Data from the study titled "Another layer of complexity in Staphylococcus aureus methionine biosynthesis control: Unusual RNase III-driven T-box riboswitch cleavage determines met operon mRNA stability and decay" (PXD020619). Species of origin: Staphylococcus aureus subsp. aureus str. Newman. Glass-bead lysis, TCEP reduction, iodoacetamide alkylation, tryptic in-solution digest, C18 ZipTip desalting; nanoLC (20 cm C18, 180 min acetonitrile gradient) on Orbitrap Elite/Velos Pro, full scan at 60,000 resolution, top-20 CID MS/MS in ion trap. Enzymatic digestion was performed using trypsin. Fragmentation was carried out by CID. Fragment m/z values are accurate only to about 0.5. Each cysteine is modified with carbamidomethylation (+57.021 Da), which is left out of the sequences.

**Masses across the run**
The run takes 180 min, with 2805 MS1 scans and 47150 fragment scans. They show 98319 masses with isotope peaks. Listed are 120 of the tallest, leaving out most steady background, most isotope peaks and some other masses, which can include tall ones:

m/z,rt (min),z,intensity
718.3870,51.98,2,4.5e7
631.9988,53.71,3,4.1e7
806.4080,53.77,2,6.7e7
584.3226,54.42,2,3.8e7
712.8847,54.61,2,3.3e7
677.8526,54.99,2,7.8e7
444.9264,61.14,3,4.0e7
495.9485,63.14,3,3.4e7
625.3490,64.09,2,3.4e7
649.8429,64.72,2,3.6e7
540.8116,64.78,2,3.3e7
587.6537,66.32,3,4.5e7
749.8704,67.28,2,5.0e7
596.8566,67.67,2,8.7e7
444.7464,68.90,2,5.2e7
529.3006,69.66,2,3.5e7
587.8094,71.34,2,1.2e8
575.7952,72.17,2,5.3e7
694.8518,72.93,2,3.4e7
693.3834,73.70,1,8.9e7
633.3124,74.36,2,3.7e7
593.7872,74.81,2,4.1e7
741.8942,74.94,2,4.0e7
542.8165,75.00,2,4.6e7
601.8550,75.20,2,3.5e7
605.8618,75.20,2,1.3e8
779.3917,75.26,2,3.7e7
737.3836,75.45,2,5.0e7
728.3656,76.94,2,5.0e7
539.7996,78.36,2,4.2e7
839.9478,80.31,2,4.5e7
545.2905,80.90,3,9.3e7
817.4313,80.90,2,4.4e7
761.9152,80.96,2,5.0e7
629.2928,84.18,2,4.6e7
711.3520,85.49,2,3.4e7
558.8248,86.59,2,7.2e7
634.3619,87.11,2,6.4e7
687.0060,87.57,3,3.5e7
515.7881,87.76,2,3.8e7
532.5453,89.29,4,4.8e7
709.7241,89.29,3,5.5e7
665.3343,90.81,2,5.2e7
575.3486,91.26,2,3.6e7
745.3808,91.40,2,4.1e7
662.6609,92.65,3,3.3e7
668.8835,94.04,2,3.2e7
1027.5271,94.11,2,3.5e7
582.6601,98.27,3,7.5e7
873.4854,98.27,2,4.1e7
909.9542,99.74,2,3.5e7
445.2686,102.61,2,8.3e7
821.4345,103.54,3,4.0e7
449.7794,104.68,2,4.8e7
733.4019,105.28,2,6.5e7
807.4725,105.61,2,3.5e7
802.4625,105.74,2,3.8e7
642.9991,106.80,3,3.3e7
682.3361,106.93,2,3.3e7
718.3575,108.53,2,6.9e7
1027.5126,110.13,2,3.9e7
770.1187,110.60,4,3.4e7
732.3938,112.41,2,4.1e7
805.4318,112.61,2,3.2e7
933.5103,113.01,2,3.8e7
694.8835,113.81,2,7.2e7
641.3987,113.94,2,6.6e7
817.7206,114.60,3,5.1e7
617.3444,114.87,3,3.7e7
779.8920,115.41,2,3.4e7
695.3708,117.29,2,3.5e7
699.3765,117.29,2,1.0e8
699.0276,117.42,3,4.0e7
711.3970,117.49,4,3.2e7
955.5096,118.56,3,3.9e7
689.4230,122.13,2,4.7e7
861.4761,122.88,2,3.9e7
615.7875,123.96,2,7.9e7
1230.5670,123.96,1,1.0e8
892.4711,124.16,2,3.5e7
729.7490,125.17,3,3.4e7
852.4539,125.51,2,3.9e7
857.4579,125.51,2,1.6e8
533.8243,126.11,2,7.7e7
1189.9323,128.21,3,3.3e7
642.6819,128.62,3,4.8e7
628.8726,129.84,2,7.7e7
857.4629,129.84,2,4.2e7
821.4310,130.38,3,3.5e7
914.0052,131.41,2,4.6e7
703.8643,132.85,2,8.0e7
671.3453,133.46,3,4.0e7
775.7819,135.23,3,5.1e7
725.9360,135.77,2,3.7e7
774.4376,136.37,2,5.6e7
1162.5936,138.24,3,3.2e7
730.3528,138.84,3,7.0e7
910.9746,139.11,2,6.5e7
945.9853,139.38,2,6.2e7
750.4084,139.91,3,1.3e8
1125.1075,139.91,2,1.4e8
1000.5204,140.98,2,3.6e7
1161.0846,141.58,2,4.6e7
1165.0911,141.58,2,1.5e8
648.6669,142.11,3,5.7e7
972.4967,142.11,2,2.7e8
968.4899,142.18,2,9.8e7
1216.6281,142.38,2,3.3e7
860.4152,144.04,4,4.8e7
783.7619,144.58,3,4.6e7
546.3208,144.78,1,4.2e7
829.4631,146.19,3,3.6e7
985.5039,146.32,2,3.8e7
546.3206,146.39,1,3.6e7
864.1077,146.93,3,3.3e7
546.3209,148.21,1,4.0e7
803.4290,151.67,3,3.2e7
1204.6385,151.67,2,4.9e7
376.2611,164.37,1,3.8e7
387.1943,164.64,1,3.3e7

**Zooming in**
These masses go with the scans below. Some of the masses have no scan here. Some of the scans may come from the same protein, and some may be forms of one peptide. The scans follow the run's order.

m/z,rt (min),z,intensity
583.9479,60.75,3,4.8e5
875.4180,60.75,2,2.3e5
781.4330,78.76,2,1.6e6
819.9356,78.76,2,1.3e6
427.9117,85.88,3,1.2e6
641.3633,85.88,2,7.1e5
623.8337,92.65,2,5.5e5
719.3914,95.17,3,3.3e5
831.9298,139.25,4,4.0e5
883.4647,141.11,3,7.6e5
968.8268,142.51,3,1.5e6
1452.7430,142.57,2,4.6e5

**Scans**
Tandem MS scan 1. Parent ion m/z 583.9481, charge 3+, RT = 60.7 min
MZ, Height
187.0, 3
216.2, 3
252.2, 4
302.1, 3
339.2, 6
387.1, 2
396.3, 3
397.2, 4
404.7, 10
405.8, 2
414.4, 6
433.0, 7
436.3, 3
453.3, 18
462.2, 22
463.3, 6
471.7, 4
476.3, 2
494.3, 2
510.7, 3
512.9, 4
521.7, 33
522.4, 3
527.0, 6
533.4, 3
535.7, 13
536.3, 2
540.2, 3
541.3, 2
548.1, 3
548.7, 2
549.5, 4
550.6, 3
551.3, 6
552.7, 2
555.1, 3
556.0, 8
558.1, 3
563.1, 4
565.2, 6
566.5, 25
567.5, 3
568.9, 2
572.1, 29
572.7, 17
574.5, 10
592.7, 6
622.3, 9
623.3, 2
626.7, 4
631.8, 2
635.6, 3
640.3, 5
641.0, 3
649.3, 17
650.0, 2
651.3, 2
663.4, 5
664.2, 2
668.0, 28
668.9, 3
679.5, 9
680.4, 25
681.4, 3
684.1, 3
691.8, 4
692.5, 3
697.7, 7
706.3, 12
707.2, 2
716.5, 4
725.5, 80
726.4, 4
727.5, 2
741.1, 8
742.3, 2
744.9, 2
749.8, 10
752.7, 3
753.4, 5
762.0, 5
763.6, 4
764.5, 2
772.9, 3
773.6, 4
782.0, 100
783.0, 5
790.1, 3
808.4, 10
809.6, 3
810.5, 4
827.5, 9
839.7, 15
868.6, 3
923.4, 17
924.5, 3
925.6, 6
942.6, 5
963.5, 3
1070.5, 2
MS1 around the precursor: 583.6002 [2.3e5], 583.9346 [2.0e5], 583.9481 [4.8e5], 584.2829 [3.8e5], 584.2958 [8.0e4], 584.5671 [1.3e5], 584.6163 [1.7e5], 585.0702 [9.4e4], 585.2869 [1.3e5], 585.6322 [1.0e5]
Marked peaks: 252.2 -> y2 +PK[Label:13C(6)15N(2)], 339.2 -> y3 +S, 453.3 -> y4 +N, 566.5 -> y5 +I, 680.4 -> y6 +N, 827.5 -> y7 +F, 942.6 -> y8 +D, 551.3 -> b5, 622.3 -> b6 +A, 808.4 -> b8 +GE, 404.7 -> b8(2+), 923.4 -> b9 +D, 1070.5 -> b10 +F, 535.7 -> b10(2+), 649.3 -> b12(2+) +NI, 706.3 -> b13(2+) +N, 749.8 -> b14(2+) +S, 741.1 -> b14-18(2+), 462.2 -> b9(2+) or b4-18, 567.5 -> y5+i, 623.3 -> b6+i, 681.4 -> y6+i, 809.6 -> b8+i
Match: NIHDAAGEDFNINSPK[Label:13C(6)15N(2)]
Certainty: confident

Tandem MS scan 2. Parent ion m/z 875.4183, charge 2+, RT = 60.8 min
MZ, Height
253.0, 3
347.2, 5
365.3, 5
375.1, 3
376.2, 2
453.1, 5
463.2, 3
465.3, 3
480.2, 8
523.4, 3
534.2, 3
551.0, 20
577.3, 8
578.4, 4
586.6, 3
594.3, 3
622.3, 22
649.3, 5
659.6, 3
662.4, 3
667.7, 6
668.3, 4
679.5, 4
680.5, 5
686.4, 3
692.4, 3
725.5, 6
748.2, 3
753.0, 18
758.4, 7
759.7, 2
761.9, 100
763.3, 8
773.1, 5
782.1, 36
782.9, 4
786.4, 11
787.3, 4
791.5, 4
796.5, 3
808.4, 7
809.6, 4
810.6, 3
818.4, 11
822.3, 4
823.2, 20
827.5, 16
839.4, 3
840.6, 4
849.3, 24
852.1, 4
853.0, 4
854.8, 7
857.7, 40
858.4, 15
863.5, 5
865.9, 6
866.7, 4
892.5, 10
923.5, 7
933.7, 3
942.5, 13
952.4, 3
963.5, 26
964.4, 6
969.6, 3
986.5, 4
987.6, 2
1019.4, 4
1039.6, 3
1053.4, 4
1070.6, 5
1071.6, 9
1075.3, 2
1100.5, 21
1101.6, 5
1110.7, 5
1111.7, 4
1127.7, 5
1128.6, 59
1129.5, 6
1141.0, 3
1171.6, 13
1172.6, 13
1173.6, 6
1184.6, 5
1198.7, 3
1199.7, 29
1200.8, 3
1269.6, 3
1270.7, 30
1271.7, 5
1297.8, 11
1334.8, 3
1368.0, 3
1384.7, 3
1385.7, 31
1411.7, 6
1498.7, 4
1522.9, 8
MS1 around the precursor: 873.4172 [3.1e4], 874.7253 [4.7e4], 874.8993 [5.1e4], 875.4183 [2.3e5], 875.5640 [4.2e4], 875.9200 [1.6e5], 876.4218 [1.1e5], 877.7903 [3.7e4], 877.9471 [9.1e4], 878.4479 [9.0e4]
Same neutral mass as scan 1, at another charge and at about the same time. Shared peaks include that scan's b6, b8, b9, b10, y6, y7 and y8.
Marked peaks: 680.5 -> y6, 827.5 -> y7 +F, 942.5 -> y8 +D, 1071.6 -> y9 +E, 1128.6 -> y10 +G, 1199.7 -> y11 +A, 1270.7 -> y12 +A, 1385.7 -> y13 +D, 1522.9 -> y14 +H, 761.9 -> y14(2+), 818.4 -> y15(2+) +I, 365.3 -> b3 +NIH, 480.2 -> b4 +D, 622.3 -> b6 +AA, 679.5 -> b7 +G, 808.4 -> b8 +E, 923.5 -> b9 +D, 1070.6 -> b10 +F, 1184.6 -> b11 +N, 1297.8 -> b12 +I, 1411.7 -> b13 +N, 1498.7 -> b14 +S, 1110.7 -> y10-18, 753.0 -> y14-18(2+), 347.2 -> b3-18, 463.2 -> b4-17, 534.2 -> b5-17, 791.5 -> b8-17, 523.4 -> a5, 594.3 -> a6, 1269.6 -> a12, 1129.5 -> y10+i, 1200.8 -> y11+i, 1271.7 -> y12+i
Match: NIHDAAGEDFNINSPK[Label:13C(6)15N(2)]
Certainty: confident

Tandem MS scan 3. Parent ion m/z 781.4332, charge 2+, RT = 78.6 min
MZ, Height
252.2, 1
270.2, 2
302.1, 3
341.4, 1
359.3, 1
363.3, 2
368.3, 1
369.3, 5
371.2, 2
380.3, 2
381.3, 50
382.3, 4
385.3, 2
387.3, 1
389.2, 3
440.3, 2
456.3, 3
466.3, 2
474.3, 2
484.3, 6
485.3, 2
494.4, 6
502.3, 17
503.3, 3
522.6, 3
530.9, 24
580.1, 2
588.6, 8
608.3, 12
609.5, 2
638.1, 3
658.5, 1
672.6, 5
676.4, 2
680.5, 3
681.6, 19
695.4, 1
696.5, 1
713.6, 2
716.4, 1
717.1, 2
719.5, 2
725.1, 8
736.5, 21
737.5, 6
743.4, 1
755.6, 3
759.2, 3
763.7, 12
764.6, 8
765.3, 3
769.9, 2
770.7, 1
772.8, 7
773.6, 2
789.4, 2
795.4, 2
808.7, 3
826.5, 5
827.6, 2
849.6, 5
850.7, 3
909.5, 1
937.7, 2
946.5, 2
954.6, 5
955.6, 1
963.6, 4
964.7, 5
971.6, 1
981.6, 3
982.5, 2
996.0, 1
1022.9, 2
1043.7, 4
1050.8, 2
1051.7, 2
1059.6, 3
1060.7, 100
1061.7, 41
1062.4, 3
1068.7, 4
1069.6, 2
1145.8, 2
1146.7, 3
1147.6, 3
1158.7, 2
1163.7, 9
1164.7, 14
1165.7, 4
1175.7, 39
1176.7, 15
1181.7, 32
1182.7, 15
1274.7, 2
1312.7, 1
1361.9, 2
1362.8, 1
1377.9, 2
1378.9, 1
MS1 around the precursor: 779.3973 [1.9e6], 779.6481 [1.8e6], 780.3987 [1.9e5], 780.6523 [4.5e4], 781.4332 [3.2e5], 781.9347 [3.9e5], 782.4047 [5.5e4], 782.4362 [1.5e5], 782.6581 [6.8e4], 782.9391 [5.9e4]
Marked peaks: 381.3 -> y3 +PVR[Label:13C(6)15N(4)], 494.4 -> y4 +I, 608.3 -> y5 +N, 736.5 -> y6 +Q, 849.6 -> y7 +L, 963.6 -> y8 +N, 1060.7 -> y9 +P, 530.9 -> y9(2+), 1175.7 -> y10 +D, 588.6 -> y10(2+), 638.1 -> y11(2+) +V, 681.6 -> y12(2+) +S, 725.1 -> y13(2+) +S, 502.3 -> b5, 826.5 -> b8 +PNL, 954.6 -> b9 +Q, 1068.7 -> b10 +N, 1181.7 -> b11 +I, 1377.9 -> b13 +PV, 363.3 -> y3-18, 1043.7 -> y9-17, 270.2 -> b3-18, 369.3 -> b4-18, 484.3 -> b5-18, 1163.7 -> b11-18, 1164.7 -> b11-17, 382.3 -> y3+i, 485.3 -> b5-18+i, 503.3 -> b5+i, 609.5 -> y5+i, 737.5 -> y6+i, 827.6 -> b8+i, 850.7 -> y7+i, 955.6 -> b9+i, 1061.7 -> y9+i, 1069.6 -> b10+i, 1165.7 -> b11-17+i, 1176.7 -> y10+i, 1182.7 -> b11+i, 1378.9 -> b13+i
Match: LSSVDPNLQNIPVR[Label:13C(6)15N(4)]
Certainty: confident

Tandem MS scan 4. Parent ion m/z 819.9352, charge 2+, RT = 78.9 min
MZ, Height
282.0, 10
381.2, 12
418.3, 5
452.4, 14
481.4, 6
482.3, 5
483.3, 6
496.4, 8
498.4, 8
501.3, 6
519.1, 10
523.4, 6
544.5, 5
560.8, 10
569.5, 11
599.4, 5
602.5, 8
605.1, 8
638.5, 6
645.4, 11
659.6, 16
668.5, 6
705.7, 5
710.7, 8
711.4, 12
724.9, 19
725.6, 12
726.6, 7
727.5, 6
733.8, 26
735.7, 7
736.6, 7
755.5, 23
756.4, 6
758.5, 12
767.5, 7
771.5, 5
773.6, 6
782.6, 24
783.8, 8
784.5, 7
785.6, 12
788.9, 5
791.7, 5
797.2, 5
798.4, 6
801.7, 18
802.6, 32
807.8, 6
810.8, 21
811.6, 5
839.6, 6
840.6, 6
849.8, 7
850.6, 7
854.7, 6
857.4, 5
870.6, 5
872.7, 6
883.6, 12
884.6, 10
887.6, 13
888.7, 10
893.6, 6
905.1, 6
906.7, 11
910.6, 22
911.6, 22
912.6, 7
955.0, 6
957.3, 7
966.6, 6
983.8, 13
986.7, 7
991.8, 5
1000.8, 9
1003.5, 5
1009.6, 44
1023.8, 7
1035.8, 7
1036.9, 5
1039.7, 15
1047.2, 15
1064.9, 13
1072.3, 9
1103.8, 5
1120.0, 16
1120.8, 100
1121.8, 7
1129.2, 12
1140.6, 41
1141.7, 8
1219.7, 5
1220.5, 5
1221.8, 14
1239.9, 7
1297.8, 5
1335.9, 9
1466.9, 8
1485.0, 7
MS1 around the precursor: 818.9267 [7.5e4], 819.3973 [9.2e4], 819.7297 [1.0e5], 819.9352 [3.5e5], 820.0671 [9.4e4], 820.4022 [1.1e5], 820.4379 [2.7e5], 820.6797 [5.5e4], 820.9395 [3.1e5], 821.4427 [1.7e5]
Marked peaks: 496.4 -> y4, 638.5 -> y6 +AA, 782.6 -> y8 +GS, 910.6 -> y9 +Q, 1023.8 -> y10 +I, 1120.8 -> y11 +P, 1221.8 -> y12 +T, 1335.9 -> y13 +N, 668.5 -> y13(2+), 418.3 -> b4, 857.4 -> b8, 1485.0 -> b15, 893.6 -> y9-17, 1103.8 -> y11-17, 659.6 -> y13-18(2+), 501.3 -> b5-18, 599.4 -> b6-17, 711.4 -> b7-18, 839.6 -> b8-18, 1121.8 -> y11+i
Match: TAMNTPIQGSAADIIK[Label:13C(6)15N(2)]
Certainty: confident

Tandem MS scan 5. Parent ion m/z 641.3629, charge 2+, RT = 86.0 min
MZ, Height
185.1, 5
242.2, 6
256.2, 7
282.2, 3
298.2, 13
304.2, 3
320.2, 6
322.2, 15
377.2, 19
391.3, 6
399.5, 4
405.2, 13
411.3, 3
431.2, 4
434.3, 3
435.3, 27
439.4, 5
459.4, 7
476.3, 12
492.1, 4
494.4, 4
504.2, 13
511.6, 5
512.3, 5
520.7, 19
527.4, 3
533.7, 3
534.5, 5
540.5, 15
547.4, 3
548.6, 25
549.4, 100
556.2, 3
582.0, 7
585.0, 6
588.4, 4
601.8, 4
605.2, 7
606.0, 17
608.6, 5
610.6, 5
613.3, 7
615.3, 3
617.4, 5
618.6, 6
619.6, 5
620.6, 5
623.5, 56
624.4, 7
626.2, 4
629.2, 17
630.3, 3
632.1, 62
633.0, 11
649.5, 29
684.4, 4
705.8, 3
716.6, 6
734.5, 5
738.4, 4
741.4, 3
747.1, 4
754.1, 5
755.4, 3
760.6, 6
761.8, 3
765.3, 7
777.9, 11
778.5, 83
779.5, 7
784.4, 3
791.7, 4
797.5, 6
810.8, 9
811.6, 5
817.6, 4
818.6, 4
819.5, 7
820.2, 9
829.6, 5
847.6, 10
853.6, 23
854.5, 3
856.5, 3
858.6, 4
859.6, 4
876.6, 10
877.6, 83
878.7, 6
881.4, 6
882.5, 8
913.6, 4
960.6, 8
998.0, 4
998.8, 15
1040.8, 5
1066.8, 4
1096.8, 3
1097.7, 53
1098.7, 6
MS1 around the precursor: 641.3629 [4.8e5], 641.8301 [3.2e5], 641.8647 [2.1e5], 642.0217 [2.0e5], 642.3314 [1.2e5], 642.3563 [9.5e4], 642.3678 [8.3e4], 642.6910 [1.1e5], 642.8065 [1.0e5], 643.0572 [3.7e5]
Marked peaks: 322.2 -> y2 +HR[Label:13C(6)15N(4)], 435.3 -> y3 +L, 649.5 -> y5 +TL, 778.5 -> y6 +E, 877.6 -> y7 +V, 1097.7 -> y9 +GY, 606.0 -> y10(2+) +L, 242.2 -> b3 +ALG, 405.2 -> b4 +Y, 504.2 -> b5 +V, 734.5 -> b7 +ET, 847.6 -> b8 +L, 960.6 -> b9 +L, 760.6 -> y6-18, 859.6 -> y7-18, 615.3 -> b6-18, 829.6 -> b8-18, 377.2 -> a4, 540.5 -> y9-18(2+) or b10-18(2+), 549.4 -> y9(2+) or b10(2+), 632.1 -> prec-18(2+), 779.5 -> y6+i, 878.7 -> y7+i, 1098.7 -> y9+i
Match: ALGYVETLLHR[Label:13C(6)15N(4)]
Certainty: confident

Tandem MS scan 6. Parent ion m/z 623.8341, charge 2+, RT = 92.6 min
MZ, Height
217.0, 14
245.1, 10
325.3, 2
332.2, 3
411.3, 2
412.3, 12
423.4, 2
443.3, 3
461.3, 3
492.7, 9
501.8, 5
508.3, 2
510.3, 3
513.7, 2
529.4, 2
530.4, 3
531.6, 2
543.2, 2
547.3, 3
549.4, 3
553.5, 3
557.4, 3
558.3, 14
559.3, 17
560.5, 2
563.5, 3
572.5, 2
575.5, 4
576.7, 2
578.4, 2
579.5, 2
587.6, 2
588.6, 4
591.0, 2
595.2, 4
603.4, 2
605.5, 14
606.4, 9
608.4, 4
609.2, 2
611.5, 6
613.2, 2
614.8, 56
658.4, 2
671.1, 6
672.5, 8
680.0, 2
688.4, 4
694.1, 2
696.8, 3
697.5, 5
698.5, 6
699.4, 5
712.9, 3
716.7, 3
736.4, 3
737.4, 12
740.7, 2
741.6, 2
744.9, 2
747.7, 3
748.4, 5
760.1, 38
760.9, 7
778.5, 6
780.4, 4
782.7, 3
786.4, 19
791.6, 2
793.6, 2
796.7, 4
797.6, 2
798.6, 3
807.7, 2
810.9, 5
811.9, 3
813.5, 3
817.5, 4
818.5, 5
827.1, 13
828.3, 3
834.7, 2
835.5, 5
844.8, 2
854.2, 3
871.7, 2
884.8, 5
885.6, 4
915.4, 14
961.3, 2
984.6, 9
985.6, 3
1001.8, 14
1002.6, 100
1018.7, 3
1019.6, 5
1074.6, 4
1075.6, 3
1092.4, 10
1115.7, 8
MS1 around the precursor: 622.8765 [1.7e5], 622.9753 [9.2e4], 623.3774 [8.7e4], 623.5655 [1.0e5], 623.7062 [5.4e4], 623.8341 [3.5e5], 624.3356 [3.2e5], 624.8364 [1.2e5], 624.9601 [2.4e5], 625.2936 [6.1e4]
Marked peaks: 325.3 -> y3 +AVK[Label:13C(6)15N(2)], 412.3 -> y4 +S, 559.3 -> y5 +F, 786.4 -> y7 +NL, 915.4 -> y8 +E, 1002.6 -> y9 +S, 1115.7 -> y10 +L, 245.1 -> b2 +ML, 332.2 -> b3 +S, 461.3 -> b4 +E, 688.4 -> b6 +NL, 835.5 -> b7 +F, 1092.4 -> b10 +SAV, 984.6 -> y9-18, 817.5 -> b7-18, 1074.6 -> b10-18, 217.0 -> a2, 558.3 -> b5-17 or y10(2+), 614.8 -> prec-18(2+), 560.5 -> y5+i
Match: MLSENLFSAVK[Label:13C(6)15N(2)]
Certainty: confident

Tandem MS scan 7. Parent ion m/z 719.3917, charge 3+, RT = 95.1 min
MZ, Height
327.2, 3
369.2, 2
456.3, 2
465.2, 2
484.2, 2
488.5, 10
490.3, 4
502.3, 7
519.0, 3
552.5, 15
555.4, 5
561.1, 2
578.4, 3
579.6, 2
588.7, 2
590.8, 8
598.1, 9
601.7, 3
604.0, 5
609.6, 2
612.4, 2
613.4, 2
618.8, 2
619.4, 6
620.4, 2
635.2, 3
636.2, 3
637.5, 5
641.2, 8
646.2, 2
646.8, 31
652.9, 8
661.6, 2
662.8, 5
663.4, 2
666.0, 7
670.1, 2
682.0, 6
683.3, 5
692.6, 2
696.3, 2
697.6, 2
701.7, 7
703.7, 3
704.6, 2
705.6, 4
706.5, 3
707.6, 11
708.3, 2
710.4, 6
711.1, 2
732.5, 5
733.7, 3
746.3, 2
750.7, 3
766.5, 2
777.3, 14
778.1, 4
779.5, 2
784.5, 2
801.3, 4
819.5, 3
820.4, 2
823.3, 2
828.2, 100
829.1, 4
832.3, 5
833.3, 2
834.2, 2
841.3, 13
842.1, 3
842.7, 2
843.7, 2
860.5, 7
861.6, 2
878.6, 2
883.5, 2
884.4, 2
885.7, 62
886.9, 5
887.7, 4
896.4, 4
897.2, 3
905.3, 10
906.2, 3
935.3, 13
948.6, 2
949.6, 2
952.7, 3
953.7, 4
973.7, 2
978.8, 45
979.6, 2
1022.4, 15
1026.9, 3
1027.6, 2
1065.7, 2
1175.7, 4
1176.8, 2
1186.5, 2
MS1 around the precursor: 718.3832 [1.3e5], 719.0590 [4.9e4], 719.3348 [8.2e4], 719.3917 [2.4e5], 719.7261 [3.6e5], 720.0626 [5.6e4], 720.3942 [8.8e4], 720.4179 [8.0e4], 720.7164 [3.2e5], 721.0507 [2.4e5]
Against scan 3, the neutral mass is about 594.30 Da heavier. The peaks in common include that scan's b5. Moved by the same mass, divided by the ion's charge: that scan's y9(2+) to 828.2 (y14(2+) here), y10(2+) to 885.7 (y15(2+) here), y11(2+) to 935.3 (y16(2+) here), y12(2+) to 978.8 (y17(2+) here), y13(2+) to 1022.4 (y18(2+) here).
Marked peaks: 488.5 -> y8(2+), 666.0 -> y11(2+) +QNI, 828.2 -> y14(2+) +PNL, 552.5 -> y14(3+), 885.7 -> y15(2+) +D, 590.8 -> y15(3+), 935.3 -> y16(2+) +V, 978.8 -> y17(2+) +S, 1022.4 -> y18(2+) +S, 502.3 -> b5, 860.5 -> y7-18, 646.8 -> y17-18(3+), 861.6 -> y7-18+i
Match: LSSVDPNLQNIPVR[Label:13C(6)15N(4)]LEEGR[Label:13C(6)15N(4)]
Certainty: confident

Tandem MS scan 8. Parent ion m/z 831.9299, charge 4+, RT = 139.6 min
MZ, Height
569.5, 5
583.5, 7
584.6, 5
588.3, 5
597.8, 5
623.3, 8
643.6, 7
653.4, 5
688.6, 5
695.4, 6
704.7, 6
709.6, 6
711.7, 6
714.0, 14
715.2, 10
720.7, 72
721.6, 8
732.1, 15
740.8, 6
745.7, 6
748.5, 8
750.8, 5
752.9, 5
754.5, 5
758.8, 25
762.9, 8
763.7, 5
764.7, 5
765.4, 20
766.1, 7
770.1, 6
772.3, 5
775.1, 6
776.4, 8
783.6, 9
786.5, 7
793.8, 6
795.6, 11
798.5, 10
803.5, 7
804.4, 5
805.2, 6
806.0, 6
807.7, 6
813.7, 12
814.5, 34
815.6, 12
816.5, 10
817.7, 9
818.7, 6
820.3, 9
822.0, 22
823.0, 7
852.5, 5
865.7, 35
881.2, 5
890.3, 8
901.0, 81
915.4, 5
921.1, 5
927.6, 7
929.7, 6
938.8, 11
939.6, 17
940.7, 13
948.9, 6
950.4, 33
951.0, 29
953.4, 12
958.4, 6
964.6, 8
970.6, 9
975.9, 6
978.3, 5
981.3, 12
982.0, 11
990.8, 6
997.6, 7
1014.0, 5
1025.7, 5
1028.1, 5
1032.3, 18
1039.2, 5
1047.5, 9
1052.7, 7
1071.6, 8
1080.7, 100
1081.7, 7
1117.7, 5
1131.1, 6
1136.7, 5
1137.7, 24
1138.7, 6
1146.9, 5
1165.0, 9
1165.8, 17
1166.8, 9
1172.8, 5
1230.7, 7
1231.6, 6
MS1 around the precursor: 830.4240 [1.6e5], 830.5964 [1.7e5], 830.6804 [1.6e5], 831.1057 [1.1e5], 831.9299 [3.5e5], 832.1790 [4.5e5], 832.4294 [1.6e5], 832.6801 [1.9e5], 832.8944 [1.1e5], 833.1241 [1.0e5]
Marked peaks: 748.5 -> y6, 765.4 -> y13(2+), 822.0 -> y14(2+) +I, 865.7 -> y15(2+) +S, 901.0 -> y16(2+) +A, 950.4 -> y17(2+) +V, 1032.3 -> y18(2+) +Y, 1080.7 -> y19(2+) +P, 720.7 -> y19(3+), 1137.7 -> y20(2+) +N, 758.8 -> y20(3+), 1165.8 -> b10, 798.5 -> b14(2+), 1166.8 -> b10+i
Match: FK[Label:13C(6)15N(2)]VPEDDVLNPYVASITDAIYFAK[Label:13C(6)15N(2)]PNMDK[Label:13C(6)15N(2)]
Certainty: fairly confident

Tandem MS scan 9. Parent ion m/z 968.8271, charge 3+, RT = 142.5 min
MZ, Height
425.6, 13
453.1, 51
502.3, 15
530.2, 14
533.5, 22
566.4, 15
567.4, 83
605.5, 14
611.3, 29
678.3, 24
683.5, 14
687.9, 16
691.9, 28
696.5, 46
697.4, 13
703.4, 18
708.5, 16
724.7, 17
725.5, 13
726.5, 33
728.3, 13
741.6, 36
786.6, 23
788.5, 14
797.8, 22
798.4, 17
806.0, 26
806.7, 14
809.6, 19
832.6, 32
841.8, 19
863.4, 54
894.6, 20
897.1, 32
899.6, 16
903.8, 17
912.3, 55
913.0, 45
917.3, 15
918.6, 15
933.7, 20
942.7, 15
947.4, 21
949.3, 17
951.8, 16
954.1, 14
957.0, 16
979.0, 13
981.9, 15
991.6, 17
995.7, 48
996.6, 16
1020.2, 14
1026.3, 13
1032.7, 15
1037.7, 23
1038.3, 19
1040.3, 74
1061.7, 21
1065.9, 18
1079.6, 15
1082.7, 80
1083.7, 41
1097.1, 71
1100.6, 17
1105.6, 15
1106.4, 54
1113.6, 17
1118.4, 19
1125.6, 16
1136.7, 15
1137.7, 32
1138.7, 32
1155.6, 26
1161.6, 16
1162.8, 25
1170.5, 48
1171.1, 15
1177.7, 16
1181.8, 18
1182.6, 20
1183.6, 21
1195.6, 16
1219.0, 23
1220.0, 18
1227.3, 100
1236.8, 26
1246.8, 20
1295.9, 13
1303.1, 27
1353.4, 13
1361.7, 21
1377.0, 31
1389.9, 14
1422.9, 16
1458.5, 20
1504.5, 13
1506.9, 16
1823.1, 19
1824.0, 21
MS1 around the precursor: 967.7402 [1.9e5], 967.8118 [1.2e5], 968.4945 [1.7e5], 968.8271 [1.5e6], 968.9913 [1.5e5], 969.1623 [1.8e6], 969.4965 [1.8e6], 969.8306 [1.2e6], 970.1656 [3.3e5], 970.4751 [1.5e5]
Marked peaks: 567.4 -> y5, 696.5 -> y6 +E, 809.6 -> y7 +L, 995.7 -> y8 +W, 1082.7 -> y9 +S, 1181.8 -> y10 +V, 991.6 -> b9, 1105.6 -> b10 +N, 691.9 -> b12(2+) +NY, 741.6 -> b13(2+) +V, 806.0 -> b14(2+) +E, 1823.1 -> b16 +LV, 912.3 -> b16(2+), 697.4 -> y6+i, 996.6 -> y8+i, 1083.7 -> y9+i, 1824.0 -> b16+i
Match: HIVINADDINNYVELVSWLENPNSK[Label:13C(6)15N(2)]
Certainty: confident

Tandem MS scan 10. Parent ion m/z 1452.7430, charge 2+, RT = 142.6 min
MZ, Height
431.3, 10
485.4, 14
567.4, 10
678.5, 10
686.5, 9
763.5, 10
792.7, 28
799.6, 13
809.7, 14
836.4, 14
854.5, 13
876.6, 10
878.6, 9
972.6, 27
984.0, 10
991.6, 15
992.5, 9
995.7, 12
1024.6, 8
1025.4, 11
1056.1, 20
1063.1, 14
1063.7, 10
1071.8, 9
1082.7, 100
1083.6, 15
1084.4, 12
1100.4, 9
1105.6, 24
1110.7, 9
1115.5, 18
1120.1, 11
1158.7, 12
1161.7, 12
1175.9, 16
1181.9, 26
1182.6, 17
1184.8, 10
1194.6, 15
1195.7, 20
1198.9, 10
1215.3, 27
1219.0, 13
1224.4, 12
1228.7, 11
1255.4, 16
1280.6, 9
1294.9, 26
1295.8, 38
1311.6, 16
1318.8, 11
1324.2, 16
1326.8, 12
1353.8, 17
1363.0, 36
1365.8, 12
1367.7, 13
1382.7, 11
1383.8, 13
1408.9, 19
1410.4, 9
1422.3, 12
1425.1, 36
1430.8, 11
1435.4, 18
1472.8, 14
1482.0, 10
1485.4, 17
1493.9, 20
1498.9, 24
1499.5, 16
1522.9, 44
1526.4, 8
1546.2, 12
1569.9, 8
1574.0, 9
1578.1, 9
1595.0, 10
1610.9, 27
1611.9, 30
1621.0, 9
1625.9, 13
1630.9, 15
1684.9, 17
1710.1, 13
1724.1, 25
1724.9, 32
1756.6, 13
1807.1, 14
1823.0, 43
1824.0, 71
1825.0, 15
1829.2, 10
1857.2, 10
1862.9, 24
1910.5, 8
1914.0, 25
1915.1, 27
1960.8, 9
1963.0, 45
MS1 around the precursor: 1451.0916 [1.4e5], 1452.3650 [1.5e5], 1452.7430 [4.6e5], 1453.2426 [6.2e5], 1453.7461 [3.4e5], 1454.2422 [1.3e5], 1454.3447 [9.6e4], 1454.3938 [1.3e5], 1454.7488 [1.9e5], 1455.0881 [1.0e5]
Same neutral mass as scan 9, at another charge and at about the same time. Shared peaks include that scan's b9, b10, b16, y5, y7, y8, y9 and y10.
Marked peaks: 567.4 -> y5, 809.7 -> y7 +LE, 995.7 -> y8 +W, 1082.7 -> y9 +S, 1181.9 -> y10 +V, 1294.9 -> y11 +L, 1522.9 -> y13 +VE, 1914.0 -> y16 +NNY, 1071.8 -> y18(2+) +DI, 763.5 -> b7, 878.6 -> b8 +D, 991.6 -> b9 +I, 1105.6 -> b10 +N, 1382.7 -> b12 +NY, 1482.0 -> b13 +V, 1610.9 -> b14 +E, 1724.1 -> b15 +L, 1823.0 -> b16 +V, 678.5 -> y6-18, 1365.8 -> b12-17, 992.5 -> b9+i, 1083.6 -> y9+i, 1611.9 -> b14+i, 1724.9 -> b15+i, 1915.1 -> y16+i
Match: HIVINADDINNYVELVSWLENPNSK[Label:13C(6)15N(2)]
Certainty: confident

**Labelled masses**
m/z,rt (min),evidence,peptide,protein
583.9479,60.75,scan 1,NIHDAAGEDFNINSPK[Label:13C(6)15N(2)],polA
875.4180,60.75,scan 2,NIHDAAGEDFNINSPK[Label:13C(6)15N(2)],polA
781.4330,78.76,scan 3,LSSVDPNLQNIPVR[Label:13C(6)15N(4)],polA
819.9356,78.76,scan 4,TAMNTPIQGSAADIIK[Label:13C(6)15N(2)],polA
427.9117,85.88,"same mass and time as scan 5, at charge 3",ALGYVETLLHR[Label:13C(6)15N(4)],polA
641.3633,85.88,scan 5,ALGYVETLLHR[Label:13C(6)15N(4)],polA
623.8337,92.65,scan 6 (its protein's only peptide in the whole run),MLSENLFSAVK[Label:13C(6)15N(2)],alsD (rests on one peptide)
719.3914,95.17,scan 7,LSSVDPNLQNIPVR[Label:13C(6)15N(4)]LEEGR[Label:13C(6)15N(4)],polA
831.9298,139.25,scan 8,FK[Label:13C(6)15N(2)]VPEDDVLNPYVASITDAIYFAK[Label:13C(6)15N(2)]PNMDK[Label:13C(6)15N(2)],polA
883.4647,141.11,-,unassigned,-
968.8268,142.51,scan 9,HIVINADDINNYVELVSWLENPNSK[Label:13C(6)15N(2)],polA
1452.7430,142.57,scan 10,HIVINADDINNYVELVSWLENPNSK[Label:13C(6)15N(2)],polA

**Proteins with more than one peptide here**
- Scans 1, 2, 3, 4, 5, 7, 8, 9 and 10: 7 peptides of DNA polymerase I (polA, A0A0H3K8Y7). These scans cover residues 344-368, 436-464, 518-533, 616-634, 759-769 and 790-805 of its 876 residues.